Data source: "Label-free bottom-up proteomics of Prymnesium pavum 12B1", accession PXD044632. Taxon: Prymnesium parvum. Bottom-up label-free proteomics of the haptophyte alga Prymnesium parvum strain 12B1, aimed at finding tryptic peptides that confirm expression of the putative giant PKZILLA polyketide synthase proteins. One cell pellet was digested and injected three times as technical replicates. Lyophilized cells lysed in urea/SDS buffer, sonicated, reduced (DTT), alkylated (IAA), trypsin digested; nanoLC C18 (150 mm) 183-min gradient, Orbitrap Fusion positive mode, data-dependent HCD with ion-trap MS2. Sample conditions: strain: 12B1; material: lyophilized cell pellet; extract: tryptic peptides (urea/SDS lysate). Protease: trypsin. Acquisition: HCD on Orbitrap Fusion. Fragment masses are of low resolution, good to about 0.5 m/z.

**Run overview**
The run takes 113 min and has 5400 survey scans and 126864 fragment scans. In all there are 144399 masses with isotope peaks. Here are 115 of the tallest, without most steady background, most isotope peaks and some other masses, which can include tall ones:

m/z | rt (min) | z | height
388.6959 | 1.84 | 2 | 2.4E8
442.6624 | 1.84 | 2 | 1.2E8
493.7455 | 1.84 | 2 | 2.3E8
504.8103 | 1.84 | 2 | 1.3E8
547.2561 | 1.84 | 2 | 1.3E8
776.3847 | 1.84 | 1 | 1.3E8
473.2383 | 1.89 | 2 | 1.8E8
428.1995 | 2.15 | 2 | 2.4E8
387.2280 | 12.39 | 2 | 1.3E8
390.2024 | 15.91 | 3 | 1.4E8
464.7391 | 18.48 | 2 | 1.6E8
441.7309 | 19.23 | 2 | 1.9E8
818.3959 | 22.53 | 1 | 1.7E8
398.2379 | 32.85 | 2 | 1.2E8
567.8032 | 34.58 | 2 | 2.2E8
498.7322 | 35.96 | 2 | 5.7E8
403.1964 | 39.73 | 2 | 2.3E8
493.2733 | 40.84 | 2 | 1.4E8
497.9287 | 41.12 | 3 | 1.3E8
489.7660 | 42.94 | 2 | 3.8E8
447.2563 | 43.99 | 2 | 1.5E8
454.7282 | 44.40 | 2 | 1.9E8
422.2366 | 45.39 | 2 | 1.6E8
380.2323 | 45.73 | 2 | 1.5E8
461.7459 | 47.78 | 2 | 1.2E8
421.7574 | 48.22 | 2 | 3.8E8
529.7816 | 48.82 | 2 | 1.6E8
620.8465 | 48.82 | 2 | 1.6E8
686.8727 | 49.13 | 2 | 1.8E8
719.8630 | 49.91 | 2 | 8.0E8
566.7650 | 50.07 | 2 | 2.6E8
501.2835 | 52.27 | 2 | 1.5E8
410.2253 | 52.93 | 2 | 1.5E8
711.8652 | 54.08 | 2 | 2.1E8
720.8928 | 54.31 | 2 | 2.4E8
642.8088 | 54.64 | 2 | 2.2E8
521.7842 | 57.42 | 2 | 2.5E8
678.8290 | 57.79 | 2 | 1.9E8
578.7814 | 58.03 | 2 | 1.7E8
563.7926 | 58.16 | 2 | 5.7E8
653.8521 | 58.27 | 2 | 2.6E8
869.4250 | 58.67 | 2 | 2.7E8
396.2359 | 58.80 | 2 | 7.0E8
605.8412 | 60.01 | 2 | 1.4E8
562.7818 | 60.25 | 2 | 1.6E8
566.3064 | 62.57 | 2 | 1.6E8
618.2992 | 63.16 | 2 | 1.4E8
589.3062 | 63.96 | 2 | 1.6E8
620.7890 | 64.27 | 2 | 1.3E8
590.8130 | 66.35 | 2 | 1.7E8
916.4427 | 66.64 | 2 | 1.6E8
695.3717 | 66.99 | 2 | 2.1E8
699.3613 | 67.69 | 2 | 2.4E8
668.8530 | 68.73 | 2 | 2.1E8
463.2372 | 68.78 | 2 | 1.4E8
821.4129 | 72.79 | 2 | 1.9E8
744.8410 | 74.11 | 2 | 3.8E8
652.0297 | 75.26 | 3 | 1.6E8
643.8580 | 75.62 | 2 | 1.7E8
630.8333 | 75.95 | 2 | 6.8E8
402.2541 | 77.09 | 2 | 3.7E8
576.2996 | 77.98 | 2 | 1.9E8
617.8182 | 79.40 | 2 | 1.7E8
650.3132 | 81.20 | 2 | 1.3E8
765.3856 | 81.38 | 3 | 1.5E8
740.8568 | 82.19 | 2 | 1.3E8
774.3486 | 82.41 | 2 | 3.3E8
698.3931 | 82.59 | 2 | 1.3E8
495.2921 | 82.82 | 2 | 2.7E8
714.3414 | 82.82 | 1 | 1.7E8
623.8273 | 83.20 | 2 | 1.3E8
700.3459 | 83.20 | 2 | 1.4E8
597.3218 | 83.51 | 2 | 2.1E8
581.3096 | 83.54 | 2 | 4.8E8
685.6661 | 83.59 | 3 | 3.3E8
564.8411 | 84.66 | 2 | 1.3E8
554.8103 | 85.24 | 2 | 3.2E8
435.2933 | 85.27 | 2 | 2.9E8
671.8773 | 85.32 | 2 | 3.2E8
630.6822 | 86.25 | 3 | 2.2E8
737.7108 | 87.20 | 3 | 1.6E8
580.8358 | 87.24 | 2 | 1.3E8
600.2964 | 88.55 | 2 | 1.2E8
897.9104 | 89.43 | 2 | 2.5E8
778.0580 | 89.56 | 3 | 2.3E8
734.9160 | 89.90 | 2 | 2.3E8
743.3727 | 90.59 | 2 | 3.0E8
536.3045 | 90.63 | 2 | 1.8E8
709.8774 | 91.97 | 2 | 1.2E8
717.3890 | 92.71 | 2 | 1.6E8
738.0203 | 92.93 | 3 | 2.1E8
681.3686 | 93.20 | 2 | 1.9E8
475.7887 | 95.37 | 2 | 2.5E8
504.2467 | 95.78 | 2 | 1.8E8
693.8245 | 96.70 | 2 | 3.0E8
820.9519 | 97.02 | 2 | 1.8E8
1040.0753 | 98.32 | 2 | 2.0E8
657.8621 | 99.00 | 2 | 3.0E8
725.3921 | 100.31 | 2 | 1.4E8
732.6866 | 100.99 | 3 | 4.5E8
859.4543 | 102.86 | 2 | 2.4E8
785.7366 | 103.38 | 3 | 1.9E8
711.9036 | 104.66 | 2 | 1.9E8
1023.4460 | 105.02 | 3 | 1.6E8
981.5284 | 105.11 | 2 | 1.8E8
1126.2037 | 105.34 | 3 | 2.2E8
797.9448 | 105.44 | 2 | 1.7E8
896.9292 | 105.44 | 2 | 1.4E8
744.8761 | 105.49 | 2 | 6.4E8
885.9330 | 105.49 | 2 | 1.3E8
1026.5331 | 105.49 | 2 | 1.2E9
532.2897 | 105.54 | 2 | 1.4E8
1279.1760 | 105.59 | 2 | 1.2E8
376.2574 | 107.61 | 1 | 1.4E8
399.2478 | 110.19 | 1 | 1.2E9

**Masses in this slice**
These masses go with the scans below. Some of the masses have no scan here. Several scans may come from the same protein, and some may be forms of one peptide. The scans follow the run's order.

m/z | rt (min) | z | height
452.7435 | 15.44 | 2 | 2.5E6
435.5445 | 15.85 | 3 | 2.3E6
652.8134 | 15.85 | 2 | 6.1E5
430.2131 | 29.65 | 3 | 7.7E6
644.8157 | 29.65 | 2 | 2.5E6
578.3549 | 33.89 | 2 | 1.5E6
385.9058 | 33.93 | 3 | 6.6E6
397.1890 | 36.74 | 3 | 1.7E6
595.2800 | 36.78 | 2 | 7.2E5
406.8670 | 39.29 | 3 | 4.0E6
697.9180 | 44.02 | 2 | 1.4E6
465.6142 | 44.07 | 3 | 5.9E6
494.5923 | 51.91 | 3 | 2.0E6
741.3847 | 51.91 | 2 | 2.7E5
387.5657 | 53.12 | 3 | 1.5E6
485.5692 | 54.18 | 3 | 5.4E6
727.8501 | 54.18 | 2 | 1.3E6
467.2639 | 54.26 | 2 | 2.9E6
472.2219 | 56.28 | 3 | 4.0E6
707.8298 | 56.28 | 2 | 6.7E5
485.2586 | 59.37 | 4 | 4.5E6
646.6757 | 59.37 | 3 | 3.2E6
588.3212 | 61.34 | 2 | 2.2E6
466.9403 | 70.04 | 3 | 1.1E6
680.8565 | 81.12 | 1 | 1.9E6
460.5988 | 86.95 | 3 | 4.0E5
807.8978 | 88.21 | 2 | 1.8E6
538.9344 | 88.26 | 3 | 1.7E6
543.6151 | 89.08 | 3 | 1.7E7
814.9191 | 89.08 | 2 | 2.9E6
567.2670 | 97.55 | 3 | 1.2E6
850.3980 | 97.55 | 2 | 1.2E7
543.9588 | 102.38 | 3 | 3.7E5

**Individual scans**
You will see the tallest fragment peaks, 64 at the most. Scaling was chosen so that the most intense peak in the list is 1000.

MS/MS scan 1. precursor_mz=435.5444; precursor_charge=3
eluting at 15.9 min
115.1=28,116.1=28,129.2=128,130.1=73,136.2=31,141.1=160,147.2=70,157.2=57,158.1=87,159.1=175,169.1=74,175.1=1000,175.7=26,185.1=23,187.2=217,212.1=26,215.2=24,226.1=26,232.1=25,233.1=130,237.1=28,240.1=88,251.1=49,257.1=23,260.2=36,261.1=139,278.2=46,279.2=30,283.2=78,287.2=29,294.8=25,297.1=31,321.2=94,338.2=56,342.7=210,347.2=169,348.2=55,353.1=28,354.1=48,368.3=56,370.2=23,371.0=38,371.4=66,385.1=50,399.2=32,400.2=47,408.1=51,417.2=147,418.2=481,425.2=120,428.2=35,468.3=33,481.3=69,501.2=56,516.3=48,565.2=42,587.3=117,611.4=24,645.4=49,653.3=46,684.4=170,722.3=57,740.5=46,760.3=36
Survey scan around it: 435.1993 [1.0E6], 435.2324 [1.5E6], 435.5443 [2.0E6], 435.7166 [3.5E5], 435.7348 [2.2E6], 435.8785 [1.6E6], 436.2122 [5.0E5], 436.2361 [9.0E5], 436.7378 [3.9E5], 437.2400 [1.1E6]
Fragment ions:
158.1  y1-NH3
175.1  y1
226.1  b2
297.1  b3
347.2  y3
368.3  b4
418.2  y4
481.3  b5
565.2  y5
653.3  b7
740.5  b8
Likeliest peptide: KPAALDGSM(+15.99)AGDR - confident
From: Uncharacterized protein (AB1Y20_013864, A0AB34IE70)

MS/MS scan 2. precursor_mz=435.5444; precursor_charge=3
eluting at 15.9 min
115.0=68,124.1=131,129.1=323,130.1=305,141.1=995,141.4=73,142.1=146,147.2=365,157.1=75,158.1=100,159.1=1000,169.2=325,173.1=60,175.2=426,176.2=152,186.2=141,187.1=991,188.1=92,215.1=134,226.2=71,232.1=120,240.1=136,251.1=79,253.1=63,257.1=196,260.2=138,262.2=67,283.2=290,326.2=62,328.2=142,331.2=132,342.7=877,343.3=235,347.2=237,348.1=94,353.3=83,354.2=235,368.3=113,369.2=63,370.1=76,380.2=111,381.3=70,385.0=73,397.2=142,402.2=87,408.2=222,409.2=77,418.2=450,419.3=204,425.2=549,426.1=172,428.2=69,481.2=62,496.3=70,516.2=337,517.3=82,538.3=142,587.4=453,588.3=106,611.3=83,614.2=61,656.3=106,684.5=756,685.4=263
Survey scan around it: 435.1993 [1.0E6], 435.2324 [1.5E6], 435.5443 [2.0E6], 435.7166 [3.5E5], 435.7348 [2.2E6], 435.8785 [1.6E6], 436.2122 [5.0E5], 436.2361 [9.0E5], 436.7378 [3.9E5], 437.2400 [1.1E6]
Same precursor as scan 1 and at about the same time. Shared peaks include scan 1's b2, b4, b5, y1, y3 and y4.
Fragment ions:
157.1  y1-H2O
158.1  y1-NH3
175.2  y1
226.2  b2
283.2  y5(2+)
347.2  y3
368.3  b4
418.2  y4
481.2  b5
Likeliest peptide: KPAALDGSM(+15.99)AGDR - confident
From: Uncharacterized protein (AB1Y20_013864, A0AB34IE70)

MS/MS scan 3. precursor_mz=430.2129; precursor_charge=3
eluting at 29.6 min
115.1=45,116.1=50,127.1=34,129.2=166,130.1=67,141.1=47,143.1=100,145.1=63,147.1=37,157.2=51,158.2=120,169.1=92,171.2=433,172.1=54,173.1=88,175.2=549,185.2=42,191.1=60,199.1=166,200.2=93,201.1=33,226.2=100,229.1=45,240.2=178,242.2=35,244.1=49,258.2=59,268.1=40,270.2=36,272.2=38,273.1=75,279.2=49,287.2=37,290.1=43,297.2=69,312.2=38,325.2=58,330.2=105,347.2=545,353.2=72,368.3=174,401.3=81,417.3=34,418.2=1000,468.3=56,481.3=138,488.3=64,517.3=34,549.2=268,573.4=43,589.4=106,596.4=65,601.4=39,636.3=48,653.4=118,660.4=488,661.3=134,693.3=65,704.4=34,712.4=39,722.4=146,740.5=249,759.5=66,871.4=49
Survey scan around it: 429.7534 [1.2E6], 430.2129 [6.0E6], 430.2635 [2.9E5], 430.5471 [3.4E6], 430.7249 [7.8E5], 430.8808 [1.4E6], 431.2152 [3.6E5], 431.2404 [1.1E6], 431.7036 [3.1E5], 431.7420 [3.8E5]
Relative to scan 1, the neutral mass is about 15.99 Da lighter. Recurring here: scan 1's b3, b4, b5, b7, b8, y1, y3 and y4. Shifted by that mass: scan 1's y5 to 549.2.
Fragment ions:
157.2  y1-H2O
158.2  y1-NH3
175.2  y1
226.2  b2
272.2  y2-H2O
273.1  y2-NH3
279.2  b3-H2O
297.2  b3
330.2  y3-NH3
347.2  y3
368.3  b4
401.3  y4-NH3
418.2  y4
481.3  b5
549.2  y5
596.4  b6
636.3  y6
653.4  b7
693.3  y7
722.4  b8-H2O
740.5  b8
871.4  b9
Likeliest peptide: KPAALDGSMAGDR - confident
From: Uncharacterized protein (AB1Y20_013864, A0AB34IE70)

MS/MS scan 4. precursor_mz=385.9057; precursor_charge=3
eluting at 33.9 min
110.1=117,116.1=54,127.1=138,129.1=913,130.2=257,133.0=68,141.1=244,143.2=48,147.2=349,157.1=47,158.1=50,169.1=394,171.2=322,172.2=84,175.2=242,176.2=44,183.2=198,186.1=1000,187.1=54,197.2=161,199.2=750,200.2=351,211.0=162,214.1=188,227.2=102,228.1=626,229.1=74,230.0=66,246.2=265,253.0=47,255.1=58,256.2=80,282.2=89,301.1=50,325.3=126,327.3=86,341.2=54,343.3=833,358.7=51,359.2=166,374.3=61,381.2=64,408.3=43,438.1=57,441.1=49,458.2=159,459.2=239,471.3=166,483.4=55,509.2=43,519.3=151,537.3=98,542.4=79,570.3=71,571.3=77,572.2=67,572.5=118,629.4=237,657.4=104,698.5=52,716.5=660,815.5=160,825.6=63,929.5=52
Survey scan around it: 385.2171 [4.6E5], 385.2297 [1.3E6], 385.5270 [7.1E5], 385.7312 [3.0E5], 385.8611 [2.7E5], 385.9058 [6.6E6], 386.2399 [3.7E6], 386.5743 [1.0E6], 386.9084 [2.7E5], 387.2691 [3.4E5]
Fragment ions:
129.1  y1-H2O
147.2  y1
171.2  b3(2+)
199.2  a2
227.2  b2
228.1  y2-H2O
246.2  y2
255.1  b5-H2O(2+)
325.3  y3-H2O
341.2  b3
343.3  y3
358.7  y7(2+)
408.3  y8(2+)
471.3  y4
542.4  y5
629.4  y6
716.5  y7
815.5  y8
929.5  y9
Likeliest peptide: ILNVSSAKPVK - confident
From: Pyruvate kinase (AB1Y20_000413, A0AB34K904)

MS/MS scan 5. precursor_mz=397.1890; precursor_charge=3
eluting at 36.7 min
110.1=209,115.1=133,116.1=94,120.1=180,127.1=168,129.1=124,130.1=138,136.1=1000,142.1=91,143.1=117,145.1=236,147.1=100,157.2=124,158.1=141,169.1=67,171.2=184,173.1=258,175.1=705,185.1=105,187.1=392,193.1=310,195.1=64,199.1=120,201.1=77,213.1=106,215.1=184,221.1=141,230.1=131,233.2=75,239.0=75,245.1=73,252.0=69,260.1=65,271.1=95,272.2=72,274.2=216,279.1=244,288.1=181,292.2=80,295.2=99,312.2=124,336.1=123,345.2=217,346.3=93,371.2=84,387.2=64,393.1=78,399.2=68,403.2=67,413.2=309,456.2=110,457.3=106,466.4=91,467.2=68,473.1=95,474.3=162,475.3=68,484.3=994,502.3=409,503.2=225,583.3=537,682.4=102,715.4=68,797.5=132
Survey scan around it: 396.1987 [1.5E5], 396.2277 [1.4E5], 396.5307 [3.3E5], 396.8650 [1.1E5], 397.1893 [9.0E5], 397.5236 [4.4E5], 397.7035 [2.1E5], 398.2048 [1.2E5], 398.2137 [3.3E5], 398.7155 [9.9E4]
Fragment ions:
110.1  Imm-H
136.1  Imm-Y
145.1  a2
158.1  y1-NH3
173.1  b2
175.1  y1
230.1  b3
292.2  y5(2+)
295.2  y2-NH3 or b6-H2O(2+)
312.2  y2
393.1  b4
399.2  y7(2+)
413.2  y3
484.3  y4
583.3  y5
682.4  y6
797.5  y7
Likeliest peptide: DGGYDVVATHR - confident
From: RmlD-like substrate binding domain-containing protein (AB1Y20_014353, A0AB34IG50)

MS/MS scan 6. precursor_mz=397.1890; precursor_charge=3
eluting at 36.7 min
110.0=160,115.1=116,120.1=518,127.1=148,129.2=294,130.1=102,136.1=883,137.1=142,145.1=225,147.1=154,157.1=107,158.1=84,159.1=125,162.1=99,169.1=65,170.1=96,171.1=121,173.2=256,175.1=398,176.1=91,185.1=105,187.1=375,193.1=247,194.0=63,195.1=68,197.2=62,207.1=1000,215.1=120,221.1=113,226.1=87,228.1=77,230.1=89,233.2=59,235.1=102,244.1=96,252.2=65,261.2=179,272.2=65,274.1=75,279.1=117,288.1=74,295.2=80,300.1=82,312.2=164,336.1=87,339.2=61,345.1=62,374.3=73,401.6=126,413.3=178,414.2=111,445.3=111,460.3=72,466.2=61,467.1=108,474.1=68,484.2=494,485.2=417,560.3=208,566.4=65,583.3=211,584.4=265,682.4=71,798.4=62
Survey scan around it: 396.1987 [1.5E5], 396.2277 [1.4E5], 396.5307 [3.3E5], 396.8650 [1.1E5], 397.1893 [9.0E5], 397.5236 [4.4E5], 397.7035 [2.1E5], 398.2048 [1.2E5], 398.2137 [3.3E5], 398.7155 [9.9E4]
Same precursor as scan 5 and at about the same time. The peaks in common include scan 5's b2, b3, y1, y2, y3, y4, y5 and y6.
Fragment ions:
110.0  Imm-H
136.1  Imm-Y
145.1  a2
173.2  b2
175.1  y1
207.1  y3(2+)
230.1  b3
312.2  y2
413.3  y3
466.2  y4-H2O
484.2  y4
566.4  y5-NH3
583.3  y5
682.4  y6
Likeliest peptide: DGGYDVVATHR - confident
From: RmlD-like substrate binding domain-containing protein (AB1Y20_014353, A0AB34IG50)

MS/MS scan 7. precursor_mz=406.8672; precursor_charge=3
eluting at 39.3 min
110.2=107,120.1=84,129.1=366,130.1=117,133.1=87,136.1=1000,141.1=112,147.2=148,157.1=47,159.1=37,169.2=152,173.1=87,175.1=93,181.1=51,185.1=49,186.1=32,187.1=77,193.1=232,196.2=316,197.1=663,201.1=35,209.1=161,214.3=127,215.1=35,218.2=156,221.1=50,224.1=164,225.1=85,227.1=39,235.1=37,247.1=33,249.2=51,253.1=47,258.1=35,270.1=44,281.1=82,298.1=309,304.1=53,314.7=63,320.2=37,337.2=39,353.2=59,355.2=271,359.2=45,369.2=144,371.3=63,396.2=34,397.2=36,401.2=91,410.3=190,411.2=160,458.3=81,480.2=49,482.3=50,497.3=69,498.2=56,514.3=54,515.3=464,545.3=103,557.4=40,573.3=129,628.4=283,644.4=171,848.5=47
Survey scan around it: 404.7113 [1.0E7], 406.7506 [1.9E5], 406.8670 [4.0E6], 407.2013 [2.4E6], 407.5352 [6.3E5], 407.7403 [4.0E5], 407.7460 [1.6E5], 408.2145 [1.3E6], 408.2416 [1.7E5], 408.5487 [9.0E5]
Fragment ions:
110.2  Imm-H
129.1  y1-H2O
136.1  Imm-Y
147.2  y1
201.1  y2-NH3
214.3  a2
218.2  y2
224.1  b2-H2O
314.7  y5(2+)
337.2  y3-H2O
355.2  y3
371.3  b3
396.2  y6(2+)
401.2  parent-H2O(3+)
410.3  b4-H2O
497.3  y4-H2O
515.3  y4
573.3  b5-H2O
628.4  y5
848.5  y7
Likeliest peptide: QIEGYLC(+57.02)HAK - confident
From: Pyruvate kinase (AB1Y20_000413, A0AB34K904)

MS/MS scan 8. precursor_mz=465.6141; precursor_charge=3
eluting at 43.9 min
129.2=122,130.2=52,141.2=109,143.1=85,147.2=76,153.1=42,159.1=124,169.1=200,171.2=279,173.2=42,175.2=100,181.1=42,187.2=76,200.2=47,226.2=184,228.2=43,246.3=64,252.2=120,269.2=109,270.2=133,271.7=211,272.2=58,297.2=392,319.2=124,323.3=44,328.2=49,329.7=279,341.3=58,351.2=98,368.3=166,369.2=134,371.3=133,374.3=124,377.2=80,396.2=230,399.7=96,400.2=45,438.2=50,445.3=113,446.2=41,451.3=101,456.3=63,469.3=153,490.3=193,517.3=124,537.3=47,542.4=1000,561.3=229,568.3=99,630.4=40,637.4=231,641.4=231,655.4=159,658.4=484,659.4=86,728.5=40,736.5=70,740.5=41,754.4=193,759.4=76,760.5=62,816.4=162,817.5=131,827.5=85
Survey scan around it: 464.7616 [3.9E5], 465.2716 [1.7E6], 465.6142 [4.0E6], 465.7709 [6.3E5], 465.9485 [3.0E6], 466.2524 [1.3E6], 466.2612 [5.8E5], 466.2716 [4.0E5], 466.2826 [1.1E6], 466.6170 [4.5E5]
Fragment ions:
147.2  y1
159.1  y3(2+)
200.2  b2
228.2  y2-H2O
246.3  y2
269.2  a3
271.7  y6(2+)
297.2  b3
319.2  b7-H2O(2+)
328.2  b7(2+)
351.2  b4-NH3
368.3  b4
374.3  y4
445.3  y5
446.2  y5 13C
451.3  b5-H2O
469.3  b5
542.4  y6
568.3  b6
637.4  b7-H2O
641.4  y7
655.4  b7
736.5  b8-H2O
740.5  y8
754.4  b8
827.5  y9
Likeliest peptide: KAPATVSVVPAGAVK - confident
From: Uncharacterized protein (AB1Y20_011260, A0AB34IPK7)

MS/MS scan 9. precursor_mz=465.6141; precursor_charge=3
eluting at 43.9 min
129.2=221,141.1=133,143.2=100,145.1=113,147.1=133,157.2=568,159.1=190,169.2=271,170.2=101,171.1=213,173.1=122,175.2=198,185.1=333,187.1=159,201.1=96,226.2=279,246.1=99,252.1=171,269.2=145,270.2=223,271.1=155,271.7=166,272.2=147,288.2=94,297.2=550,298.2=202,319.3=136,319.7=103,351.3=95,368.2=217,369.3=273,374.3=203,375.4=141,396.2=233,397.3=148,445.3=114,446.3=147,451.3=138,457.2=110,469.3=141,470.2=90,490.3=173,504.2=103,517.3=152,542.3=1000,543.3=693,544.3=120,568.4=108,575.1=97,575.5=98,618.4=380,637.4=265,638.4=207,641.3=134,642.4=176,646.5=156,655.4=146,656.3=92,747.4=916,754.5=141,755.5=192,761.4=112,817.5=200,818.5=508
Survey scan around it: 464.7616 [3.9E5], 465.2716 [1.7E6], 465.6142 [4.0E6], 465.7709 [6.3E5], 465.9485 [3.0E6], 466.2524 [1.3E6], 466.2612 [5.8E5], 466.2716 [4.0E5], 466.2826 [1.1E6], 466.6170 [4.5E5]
Same precursor as scan 8 and at about the same time. Shared peaks include that scan's b7, b8, y1, y2, y4, y5, y6 and y7.
Fragment ions:
129.2  y1-H2O
147.1  y1
246.1  y2
269.2  a3
297.2  b3
368.2  b4
374.3  y4
445.3  y5
451.3  b5-H2O
469.3  b5
542.3  y6
568.4  b6
575.5  b13(2+)
641.3  y7
655.4  b7
754.5  b8
Likeliest peptide: KAPATVSVVPAGAVK - confident
From: Uncharacterized protein (AB1Y20_011260, A0AB34IPK7)

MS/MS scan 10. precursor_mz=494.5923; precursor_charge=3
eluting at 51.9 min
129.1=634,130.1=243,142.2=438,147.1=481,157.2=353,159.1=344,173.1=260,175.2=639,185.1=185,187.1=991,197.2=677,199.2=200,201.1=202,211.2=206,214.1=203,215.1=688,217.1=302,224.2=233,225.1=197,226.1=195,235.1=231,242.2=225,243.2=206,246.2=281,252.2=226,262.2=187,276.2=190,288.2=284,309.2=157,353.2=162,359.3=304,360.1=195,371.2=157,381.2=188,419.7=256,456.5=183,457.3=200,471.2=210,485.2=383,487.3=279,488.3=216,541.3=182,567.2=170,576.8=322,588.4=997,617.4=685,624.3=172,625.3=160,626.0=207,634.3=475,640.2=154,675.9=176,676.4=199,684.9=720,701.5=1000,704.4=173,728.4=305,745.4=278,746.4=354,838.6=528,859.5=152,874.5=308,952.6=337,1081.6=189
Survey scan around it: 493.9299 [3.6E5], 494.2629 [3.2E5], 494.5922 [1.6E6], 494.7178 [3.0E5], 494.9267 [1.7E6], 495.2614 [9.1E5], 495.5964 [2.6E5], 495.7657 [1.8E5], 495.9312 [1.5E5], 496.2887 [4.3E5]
Fragment ions:
157.2  y1-H2O
175.2  y1
187.1  a2
197.2  b2-H2O
215.1  b2
288.2  y2
359.3  y3
419.7  y7(2+)
487.3  y4
541.3  y9(2+)
576.8  y10(2+)
588.4  y5
634.3  y11(2+)
675.9  y12-H2O(2+)
684.9  y12(2+)
701.5  y6
838.6  y7
952.6  y8
1081.6  y9
Likeliest peptide: ITDAENHLTQAIR - confident
From: Uncharacterized protein (AB1Y20_018625, A0AB34JNS2)

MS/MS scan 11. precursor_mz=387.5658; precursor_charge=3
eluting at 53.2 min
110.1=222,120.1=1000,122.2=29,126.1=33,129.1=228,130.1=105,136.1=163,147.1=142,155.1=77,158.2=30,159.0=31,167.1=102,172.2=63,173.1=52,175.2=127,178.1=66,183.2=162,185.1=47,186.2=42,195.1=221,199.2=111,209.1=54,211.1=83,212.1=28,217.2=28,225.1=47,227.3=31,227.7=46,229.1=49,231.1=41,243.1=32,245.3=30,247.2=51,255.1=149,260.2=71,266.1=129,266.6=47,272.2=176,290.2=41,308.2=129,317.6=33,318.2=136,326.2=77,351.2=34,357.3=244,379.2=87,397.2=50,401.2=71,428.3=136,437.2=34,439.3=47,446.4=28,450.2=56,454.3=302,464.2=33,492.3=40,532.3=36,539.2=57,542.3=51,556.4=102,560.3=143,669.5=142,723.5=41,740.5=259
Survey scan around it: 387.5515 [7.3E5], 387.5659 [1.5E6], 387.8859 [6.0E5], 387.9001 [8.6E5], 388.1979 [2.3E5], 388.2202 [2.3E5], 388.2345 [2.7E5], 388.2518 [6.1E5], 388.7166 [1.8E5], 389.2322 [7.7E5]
Fragment ions:
110.1  Imm-H
158.2  y1-NH3
175.2  y1
199.2  a2
211.1  b4(2+)
227.3  b2
255.1  y2-NH3
266.1  b3-H2O
272.2  y2
428.3  y4
439.3  y8(2+)
492.3  b5
556.4  y5
669.5  y6
740.5  y7
Likeliest peptide: LLGHALQGVPR - confident
From: NADP-dependent oxidoreductase domain-containing protein (AB1Y20_005568, A0AB34J6F2)

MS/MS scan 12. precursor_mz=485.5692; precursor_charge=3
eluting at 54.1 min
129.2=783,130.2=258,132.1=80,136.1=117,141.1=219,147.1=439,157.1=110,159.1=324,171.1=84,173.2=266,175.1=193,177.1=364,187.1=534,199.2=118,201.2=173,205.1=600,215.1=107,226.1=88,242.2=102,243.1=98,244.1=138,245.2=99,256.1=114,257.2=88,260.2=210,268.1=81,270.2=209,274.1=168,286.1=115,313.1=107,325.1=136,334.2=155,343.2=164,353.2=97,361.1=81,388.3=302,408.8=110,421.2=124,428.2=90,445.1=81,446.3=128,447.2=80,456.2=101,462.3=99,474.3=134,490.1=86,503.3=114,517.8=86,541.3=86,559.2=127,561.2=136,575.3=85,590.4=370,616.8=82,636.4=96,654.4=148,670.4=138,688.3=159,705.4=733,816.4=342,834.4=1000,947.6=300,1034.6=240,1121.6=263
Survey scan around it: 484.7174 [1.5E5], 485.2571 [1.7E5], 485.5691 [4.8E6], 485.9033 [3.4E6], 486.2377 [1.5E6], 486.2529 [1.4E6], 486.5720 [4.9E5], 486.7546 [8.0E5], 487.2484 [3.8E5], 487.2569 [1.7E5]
Fragment ions:
129.2  y1-H2O
147.1  y1
177.1  a2
187.1  b2-H2O
205.1  b2
242.2  y2-H2O
260.2  y2
334.2  b3
353.2  y6(2+)
388.3  y3
421.2  b4
474.3  y8(2+)
503.3  y4
517.8  y9(2+)
561.2  y10(2+)
590.4  y5
654.4  y12(2+)
705.4  y6
834.4  y7
947.6  y8
1034.6  y9
1121.6  y10
Likeliest peptide: FGESSLEDSDKLK - confident
From: DUF6815 domain-containing protein (AB1Y20_007613, A0AB34IVD7)

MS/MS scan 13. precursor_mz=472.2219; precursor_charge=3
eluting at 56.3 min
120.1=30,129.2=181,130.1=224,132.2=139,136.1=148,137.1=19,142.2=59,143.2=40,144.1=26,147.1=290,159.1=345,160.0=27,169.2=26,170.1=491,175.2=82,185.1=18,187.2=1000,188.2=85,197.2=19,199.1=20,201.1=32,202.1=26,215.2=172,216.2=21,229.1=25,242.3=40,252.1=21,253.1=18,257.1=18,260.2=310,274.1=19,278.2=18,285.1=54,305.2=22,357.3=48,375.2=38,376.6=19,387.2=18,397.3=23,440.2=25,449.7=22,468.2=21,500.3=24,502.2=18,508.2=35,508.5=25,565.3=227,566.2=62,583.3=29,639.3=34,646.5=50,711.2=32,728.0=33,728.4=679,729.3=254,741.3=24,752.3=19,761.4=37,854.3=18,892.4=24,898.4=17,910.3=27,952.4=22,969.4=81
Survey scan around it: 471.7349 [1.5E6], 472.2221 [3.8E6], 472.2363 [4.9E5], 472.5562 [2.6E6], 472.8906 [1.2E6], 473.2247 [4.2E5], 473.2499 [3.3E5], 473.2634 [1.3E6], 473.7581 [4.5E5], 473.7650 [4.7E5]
Fragment ions:
129.2  y1-H2O
130.1  y1-NH3
147.1  y1
159.1  Imm-W
242.3  y2-H2O
260.2  y2
357.3  y3-H2O
449.7  y8(2+)
500.3  b4-NH3
646.5  y6
761.4  y7
910.3  b8-NH3
Likeliest peptide: WDTNHDGTIDIK - confident
From: EF-hand domain-containing protein (AB1Y20_020672, A0AB34JY38)

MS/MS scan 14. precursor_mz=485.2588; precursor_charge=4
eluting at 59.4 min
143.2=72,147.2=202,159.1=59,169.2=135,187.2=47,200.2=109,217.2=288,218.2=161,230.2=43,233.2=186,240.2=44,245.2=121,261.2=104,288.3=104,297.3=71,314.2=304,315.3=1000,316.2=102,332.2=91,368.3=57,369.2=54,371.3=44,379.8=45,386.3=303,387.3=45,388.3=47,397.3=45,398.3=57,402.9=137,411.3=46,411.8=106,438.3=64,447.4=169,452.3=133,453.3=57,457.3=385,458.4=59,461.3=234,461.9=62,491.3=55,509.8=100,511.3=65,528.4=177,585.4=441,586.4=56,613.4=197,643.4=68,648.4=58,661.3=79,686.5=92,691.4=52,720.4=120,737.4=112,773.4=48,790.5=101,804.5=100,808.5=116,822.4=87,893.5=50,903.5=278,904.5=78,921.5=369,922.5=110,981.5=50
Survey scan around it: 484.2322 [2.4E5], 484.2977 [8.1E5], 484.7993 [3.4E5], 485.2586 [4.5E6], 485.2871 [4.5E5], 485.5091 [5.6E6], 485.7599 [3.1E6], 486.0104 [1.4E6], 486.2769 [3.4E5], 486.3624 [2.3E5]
Fragment ions:
147.2  y1
200.2  y2-H2O
218.2  y2
233.2  a2
261.2  b2
297.3  y3-H2O
315.3  y3
386.3  y4
411.8  b7(2+)
457.3  y5
458.4  y5 13C
528.4  y6
585.4  y7
586.4  y7 13C
648.4  b5
686.5  y8
773.4  y9
804.5  b7-H2O
822.4  b7
893.5  a8
903.5  b8-H2O or y10-NH3
921.5  b8
922.5  b8 13C
Likeliest peptide: IFLHHSSVPFSTGAAAPAK - confident
From: Uncharacterized protein (AB1Y20_011260, A0AB34IPK7)

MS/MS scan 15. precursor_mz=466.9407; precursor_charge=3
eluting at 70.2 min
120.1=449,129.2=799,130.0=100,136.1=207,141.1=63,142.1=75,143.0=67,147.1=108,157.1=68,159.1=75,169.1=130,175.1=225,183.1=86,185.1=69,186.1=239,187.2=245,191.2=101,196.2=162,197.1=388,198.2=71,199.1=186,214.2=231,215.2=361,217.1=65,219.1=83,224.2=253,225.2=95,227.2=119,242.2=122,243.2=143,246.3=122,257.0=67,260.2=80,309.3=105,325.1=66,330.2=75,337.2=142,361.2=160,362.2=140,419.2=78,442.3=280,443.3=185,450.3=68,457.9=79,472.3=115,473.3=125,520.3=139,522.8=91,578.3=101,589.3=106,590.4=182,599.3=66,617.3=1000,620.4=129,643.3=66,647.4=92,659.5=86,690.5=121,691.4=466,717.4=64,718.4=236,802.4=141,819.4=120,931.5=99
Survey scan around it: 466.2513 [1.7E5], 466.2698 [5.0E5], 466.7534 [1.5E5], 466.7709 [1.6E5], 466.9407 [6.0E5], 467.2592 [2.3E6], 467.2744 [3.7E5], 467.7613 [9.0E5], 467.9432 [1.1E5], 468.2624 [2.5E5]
Fragment ions:
157.1  y1-H2O
175.1  y1
214.2  a2
224.2  b2-H2O
242.2  b2
309.3  y5(2+)
337.2  b3-H2O
419.2  y3
450.3  b4-H2O
520.3  y4
522.8  y9(2+)
599.3  y5-H2O
617.3  y5
802.4  y7
931.5  y8
Likeliest peptide: QLILEGKPTMLR - confident
From: Glycoside hydrolase family 2 catalytic domain-containing protein (AB1Y20_004957, A0AB34J2T1)

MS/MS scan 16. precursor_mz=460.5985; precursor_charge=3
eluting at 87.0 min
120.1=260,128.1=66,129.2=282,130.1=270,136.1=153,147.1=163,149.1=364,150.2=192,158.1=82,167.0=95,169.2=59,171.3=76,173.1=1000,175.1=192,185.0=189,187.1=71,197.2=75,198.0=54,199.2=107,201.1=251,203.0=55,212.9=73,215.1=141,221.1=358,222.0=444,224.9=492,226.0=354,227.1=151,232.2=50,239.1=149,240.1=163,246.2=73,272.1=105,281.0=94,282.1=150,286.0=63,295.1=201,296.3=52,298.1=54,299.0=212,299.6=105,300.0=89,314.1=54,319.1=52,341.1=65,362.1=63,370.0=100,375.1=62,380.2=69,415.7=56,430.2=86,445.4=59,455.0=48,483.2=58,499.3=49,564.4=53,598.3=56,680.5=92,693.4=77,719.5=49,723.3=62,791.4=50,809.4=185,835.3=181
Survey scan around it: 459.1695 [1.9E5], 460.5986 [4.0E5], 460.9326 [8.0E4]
Fragment ions:
129.2  y1-H2O
147.1  y1
173.1  a2
201.1  b2
246.2  y2
272.1  a3 or y5(2+)
282.1  b3-H2O
430.2  y4
483.2  y9(2+)
680.5  y6
809.4  y7
Likeliest peptide: SLVDGVEHIALVK - confident
From: GTP cyclohydrolase II domain-containing protein (AB1Y20_019350, A0AB34JU34)

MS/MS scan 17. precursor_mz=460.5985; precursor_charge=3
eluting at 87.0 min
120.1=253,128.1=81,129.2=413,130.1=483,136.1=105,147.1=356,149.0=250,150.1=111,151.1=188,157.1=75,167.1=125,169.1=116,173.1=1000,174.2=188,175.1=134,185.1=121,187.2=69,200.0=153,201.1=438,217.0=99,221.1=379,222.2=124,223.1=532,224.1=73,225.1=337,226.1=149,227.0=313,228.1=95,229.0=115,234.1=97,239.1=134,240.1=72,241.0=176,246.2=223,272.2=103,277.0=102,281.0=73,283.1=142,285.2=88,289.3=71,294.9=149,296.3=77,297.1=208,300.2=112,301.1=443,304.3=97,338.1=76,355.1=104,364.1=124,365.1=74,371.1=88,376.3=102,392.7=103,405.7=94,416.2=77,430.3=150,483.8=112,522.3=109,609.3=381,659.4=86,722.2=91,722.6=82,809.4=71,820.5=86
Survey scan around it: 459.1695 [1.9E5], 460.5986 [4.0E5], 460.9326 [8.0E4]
Same precursor as scan 16 and at about the same time. The peaks in common include scan 16's b2, y1, y2, y4 and y7.
Fragment ions:
129.2  y1-H2O
147.1  y1
173.1  a2
201.1  b2
246.2  y2
272.2  a3 or y5(2+)
300.2  b3
405.7  y7(2+)
430.3  y4
483.8  y9(2+)
809.4  y7
Likeliest peptide: SLVDGVEHIALVK - confident
From: GTP cyclohydrolase II domain-containing protein (AB1Y20_019350, A0AB34JU34)

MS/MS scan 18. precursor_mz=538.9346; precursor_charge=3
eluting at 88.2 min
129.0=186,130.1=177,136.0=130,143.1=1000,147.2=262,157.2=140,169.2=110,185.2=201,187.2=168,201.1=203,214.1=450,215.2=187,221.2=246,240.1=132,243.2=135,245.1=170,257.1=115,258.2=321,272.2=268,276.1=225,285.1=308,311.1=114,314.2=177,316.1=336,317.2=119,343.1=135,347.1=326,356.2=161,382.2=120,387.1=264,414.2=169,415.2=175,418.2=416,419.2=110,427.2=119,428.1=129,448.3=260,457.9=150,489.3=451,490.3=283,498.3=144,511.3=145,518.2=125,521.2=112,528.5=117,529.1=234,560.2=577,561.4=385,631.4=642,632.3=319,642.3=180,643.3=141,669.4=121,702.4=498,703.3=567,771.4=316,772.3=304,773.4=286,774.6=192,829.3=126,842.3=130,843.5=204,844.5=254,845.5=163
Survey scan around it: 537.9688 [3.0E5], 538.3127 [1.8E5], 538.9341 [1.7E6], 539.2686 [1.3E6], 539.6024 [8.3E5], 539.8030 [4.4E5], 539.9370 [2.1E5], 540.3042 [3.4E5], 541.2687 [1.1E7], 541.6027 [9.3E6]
Fragment ions:
143.1  b2
147.2  y1
240.1  b3-H2O
245.1  y5(2+)
258.2  b3
276.1  y2
347.1  y3
418.2  y4
419.2  y4 13C
489.3  y5
528.5  b12(2+)
560.2  y6
631.4  y7
632.3  y7 13C
642.3  b7
702.4  y8
771.4  b8
842.3  b9
844.5  y10
845.5  y10 13C
Likeliest peptide: AADEAALEAAAAAAAAEK - confident
From: Uncharacterized protein (AB1Y20_018625, A0AB34JNS2)

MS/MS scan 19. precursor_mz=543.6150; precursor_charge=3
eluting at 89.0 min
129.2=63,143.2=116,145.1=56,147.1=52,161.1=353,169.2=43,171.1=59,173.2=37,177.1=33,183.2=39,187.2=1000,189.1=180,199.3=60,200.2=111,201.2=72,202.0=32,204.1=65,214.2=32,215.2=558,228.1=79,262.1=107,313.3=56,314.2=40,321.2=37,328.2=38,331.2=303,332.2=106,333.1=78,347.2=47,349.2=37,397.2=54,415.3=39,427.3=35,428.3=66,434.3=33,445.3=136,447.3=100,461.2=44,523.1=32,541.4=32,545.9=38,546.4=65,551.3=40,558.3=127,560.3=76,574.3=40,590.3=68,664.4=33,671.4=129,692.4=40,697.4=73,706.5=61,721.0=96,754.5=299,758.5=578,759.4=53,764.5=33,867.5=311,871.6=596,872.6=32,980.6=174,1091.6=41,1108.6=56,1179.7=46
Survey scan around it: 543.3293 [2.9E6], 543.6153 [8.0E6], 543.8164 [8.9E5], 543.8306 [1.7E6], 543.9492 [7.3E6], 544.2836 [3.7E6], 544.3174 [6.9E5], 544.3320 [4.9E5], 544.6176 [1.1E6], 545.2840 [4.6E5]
Fragment ions:
129.2  y1-H2O
147.1  y1
161.1  a2
171.1  b2-H2O
187.2  y2-NH3
189.1  b2
204.1  y2
228.1  b3-H2O
332.2  y4
349.2  y7(2+)
434.3  y9(2+)
447.3  y5
560.3  y6
590.3  y12(2+)
692.4  y14(2+)
697.4  y7
721.0  y15(2+)
754.5  y8
764.5  y16(2+)
867.5  y9
980.6  y10
1091.6  y11-NH3
1108.6  y11
1179.7  y12
Likeliest peptide: TSGGFAQIIGHIDGAGK - confident
From: 60S ribosomal protein L8 (AB1Y20_016819, A0AB34I923)

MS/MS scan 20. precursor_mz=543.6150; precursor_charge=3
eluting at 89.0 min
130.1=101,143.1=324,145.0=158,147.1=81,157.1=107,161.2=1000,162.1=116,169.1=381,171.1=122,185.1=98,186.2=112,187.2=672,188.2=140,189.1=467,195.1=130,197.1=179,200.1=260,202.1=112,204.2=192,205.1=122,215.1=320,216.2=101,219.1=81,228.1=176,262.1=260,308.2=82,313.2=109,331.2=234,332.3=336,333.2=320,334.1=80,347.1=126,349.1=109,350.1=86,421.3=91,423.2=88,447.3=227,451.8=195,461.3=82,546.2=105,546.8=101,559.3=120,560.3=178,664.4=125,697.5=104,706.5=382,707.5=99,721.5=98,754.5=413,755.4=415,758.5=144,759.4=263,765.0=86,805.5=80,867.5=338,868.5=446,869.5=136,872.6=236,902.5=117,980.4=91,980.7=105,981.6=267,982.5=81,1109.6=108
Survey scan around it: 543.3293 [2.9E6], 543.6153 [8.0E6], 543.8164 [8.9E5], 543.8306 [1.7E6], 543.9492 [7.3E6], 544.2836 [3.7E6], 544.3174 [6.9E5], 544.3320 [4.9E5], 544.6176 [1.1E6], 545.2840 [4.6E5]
Same precursor as scan 19 and at about the same time. The peaks in common include scan 19's y2, y4, y5, y6, y7, y8, y9 and y10.
Fragment ions:
130.1  y1-NH3
147.1  y1
161.2  a2
171.1  b2-H2O
189.1  b2
204.2  y2
228.1  b3-H2O
332.3  y4
447.3  y5
560.3  y6
697.5  y7
754.5  y8
867.5  y9
980.7  y10
Likeliest peptide: TSGGFAQIIGHIDGAGK - confident
From: 60S ribosomal protein L8 (AB1Y20_016819, A0AB34I923)

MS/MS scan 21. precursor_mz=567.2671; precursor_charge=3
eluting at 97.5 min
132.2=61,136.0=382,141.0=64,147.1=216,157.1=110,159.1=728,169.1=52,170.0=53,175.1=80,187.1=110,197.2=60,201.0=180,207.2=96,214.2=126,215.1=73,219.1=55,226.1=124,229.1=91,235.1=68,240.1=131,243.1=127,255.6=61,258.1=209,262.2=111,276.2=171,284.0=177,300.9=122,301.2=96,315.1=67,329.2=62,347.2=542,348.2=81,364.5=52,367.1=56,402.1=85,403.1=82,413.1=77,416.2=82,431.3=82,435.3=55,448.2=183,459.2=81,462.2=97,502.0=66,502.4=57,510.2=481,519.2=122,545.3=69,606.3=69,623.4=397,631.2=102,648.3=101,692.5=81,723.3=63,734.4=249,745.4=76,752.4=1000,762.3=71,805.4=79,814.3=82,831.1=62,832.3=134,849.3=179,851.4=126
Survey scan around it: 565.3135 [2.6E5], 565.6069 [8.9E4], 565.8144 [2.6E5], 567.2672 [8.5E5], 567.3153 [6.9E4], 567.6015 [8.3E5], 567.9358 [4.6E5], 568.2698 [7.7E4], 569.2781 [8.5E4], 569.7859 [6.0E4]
Fragment ions:
136.0  Imm-Y
147.1  y1
159.1  Imm-W
255.6  y4(2+)
258.1  y2-H2O
276.2  y2
284.0  b2-NH3
300.9  b2
329.2  y3-H2O
347.2  y3
416.2  b7-H2O(2+)
431.3  b3-NH3
448.2  b3
510.2  y4
519.2  b4
606.3  y5-NH3
623.4  y5
631.2  b5-NH3
648.3  b5
734.4  y6-H2O or a6
745.4  b6-NH3
752.4  y6
762.3  b6
849.3  b7
851.4  y7
Likeliest peptide: WNFAENSVELYAEK - confident
From: 40S ribosomal protein S3 (AB1Y20_010291, A0AB34K8H5)

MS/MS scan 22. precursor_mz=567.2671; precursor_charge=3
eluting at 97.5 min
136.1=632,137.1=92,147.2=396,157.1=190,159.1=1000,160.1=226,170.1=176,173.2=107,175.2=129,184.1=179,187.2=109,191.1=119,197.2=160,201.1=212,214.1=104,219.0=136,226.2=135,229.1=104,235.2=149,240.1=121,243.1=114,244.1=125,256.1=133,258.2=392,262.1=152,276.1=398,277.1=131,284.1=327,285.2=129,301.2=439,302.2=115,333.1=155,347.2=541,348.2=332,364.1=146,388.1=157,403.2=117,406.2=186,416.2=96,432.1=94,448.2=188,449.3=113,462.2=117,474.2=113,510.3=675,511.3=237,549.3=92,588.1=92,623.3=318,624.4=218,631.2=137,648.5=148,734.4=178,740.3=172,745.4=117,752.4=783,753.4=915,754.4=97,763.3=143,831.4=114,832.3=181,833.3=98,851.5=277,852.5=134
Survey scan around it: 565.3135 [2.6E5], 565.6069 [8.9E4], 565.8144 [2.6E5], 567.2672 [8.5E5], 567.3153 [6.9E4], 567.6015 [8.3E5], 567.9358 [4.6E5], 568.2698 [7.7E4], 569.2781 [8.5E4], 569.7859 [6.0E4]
Same precursor as scan 21 and at about the same time. The peaks in common include scan 21's b3, y1, y2, y3, y4, y5, y6 and y7.
Fragment ions:
136.1  Imm-Y
147.2  y1
159.1  Imm-W
258.2  y2-H2O
276.1  y2
284.1  b2-NH3
301.2  b2
347.2  y3
448.2  b3
510.3  y4
511.3  y4 13C
623.3  y5
631.2  b5-NH3
734.4  y6-H2O or a6
752.4  y6
831.4  b7-H2O
851.5  y7
852.5  y7 13C
Likeliest peptide: WNFAENSVELYAEK - confident
From: 40S ribosomal protein S3 (AB1Y20_010291, A0AB34K8H5)

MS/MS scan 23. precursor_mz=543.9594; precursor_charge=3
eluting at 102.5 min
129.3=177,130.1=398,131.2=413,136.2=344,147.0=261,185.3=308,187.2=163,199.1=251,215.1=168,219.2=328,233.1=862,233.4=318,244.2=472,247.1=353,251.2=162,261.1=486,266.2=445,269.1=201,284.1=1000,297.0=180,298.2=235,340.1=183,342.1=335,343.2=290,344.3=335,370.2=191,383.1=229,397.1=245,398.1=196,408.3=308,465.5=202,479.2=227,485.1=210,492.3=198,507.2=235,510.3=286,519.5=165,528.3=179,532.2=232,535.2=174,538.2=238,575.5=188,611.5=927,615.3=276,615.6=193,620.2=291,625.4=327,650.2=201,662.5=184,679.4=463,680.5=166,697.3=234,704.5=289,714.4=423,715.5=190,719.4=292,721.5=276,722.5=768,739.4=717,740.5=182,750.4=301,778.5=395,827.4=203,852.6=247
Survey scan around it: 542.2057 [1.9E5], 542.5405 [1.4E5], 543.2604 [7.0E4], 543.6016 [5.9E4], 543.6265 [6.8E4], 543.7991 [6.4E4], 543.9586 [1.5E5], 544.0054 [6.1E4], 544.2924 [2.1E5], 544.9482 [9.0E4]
Fragment ions:
147.0  y1
233.1  a2
261.1  b2
266.2  y2-H2O
284.1  y2
397.1  y3
408.3  b3
492.3  y4-H2O
507.2  b4
510.3  y4 or b9(2+)
538.2  parent-H2O(3+)
611.5  y5
679.4  b6
680.5  b6 13C
721.5  y6-H2O
739.4  y6
740.5  y6 13C
778.5  b7
852.6  y7
Likeliest peptide: M(+15.99)LM(+15.99)VGDVLQTIIHK - confident
From: DUF6815 domain-containing protein (AB1Y20_007613, A0AB34IVD7)

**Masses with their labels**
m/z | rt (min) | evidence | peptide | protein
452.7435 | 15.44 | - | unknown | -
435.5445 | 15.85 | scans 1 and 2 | KPAALDGSM(+15.99)AGDR | Uncharacterized protein (A0AB34IE70)
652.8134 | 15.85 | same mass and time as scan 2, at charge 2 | KPAALDGSM(+15.99)AGDR | Uncharacterized protein (A0AB34IE70)
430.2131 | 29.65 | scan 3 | KPAALDGSMAGDR | Uncharacterized protein (A0AB34IE70)
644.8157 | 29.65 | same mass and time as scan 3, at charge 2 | KPAALDGSMAGDR | Uncharacterized protein (A0AB34IE70)
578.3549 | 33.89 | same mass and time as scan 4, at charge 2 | ILNVSSAKPVK | Pyruvate kinase (A0AB34K904)
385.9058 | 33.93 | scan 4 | ILNVSSAKPVK | Pyruvate kinase (A0AB34K904)
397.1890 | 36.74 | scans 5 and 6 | DGGYDVVATHR | RmlD-like substrate binding domain-containing protein (A0AB34IG50)
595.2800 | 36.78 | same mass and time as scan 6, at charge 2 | DGGYDVVATHR | RmlD-like substrate binding domain-containing protein (A0AB34IG50)
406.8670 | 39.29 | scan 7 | QIEGYLC(+57.02)HAK | Pyruvate kinase (A0AB34K904)
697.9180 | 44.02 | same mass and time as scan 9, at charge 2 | KAPATVSVVPAGAVK | Uncharacterized protein (A0AB34IPK7)
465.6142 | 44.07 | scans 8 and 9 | KAPATVSVVPAGAVK | Uncharacterized protein (A0AB34IPK7)
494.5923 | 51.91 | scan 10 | ITDAENHLTQAIR | Uncharacterized protein (A0AB34JNS2)
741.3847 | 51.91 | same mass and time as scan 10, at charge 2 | ITDAENHLTQAIR | Uncharacterized protein (A0AB34JNS2)
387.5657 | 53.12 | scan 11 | LLGHALQGVPR | NADP-dependent oxidoreductase domain-containing protein (A0AB34J6F2)
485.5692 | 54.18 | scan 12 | FGESSLEDSDKLK | DUF6815 domain-containing protein (A0AB34IVD7)
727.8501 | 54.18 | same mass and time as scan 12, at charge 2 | FGESSLEDSDKLK | DUF6815 domain-containing protein (A0AB34IVD7)
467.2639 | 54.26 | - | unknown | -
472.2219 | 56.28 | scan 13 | WDTNHDGTIDIK | EF-hand domain-containing protein (A0AB34JY38)
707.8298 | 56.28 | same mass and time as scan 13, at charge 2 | WDTNHDGTIDIK | EF-hand domain-containing protein (A0AB34JY38)
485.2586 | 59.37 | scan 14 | IFLHHSSVPFSTGAAAPAK | Uncharacterized protein (A0AB34IPK7)
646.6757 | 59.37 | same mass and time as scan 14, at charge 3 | IFLHHSSVPFSTGAAAPAK | Uncharacterized protein (A0AB34IPK7)
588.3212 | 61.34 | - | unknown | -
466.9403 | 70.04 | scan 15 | QLILEGKPTMLR | Glycoside hydrolase family 2 catalytic domain-containing protein (A0AB34J2T1)
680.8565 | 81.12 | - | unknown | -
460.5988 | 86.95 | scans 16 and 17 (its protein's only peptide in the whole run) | SLVDGVEHIALVK | GTP cyclohydrolase II domain-containing protein (A0AB34JU34) (rests on one peptide)
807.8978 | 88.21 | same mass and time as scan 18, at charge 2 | AADEAALEAAAAAAAAEK | Uncharacterized protein (A0AB34JNS2)
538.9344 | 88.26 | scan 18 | AADEAALEAAAAAAAAEK | Uncharacterized protein (A0AB34JNS2)
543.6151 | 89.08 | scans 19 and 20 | TSGGFAQIIGHIDGAGK | 60S ribosomal protein L8 (A0AB34I923)
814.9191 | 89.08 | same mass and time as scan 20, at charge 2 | TSGGFAQIIGHIDGAGK | 60S ribosomal protein L8 (A0AB34I923)
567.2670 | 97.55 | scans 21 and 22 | WNFAENSVELYAEK | 40S ribosomal protein S3 (A0AB34K8H5)
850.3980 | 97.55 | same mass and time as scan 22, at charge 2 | WNFAENSVELYAEK | 40S ribosomal protein S3 (A0AB34K8H5)
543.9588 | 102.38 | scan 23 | M(+15.99)LM(+15.99)VGDVLQTIIHK | DUF6815 domain-containing protein (A0AB34IVD7)

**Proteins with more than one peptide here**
- Scans 4 and 7: 2 peptides of Pyruvate kinase (AB1Y20_000413, A0AB34K904). These scans cover residues 454-463 and 515-525 of its 530 residues.
- Scans 8, 9 and 14: 2 peptides of Uncharacterized protein (AB1Y20_011260, A0AB34IPK7). These scans cover residues 43-57 and 267-285 of its 296 residues.
- Scans 10 and 18: 2 peptides of Uncharacterized protein (AB1Y20_018625, A0AB34JNS2). These scans cover residues 521-538 and 623-635 of its 734 residues.
- Scans 12 and 23: 2 peptides of DUF6815 domain-containing protein (AB1Y20_007613, A0AB34IVD7). These scans cover residues 238-250 and 317-330 of its 461 residues.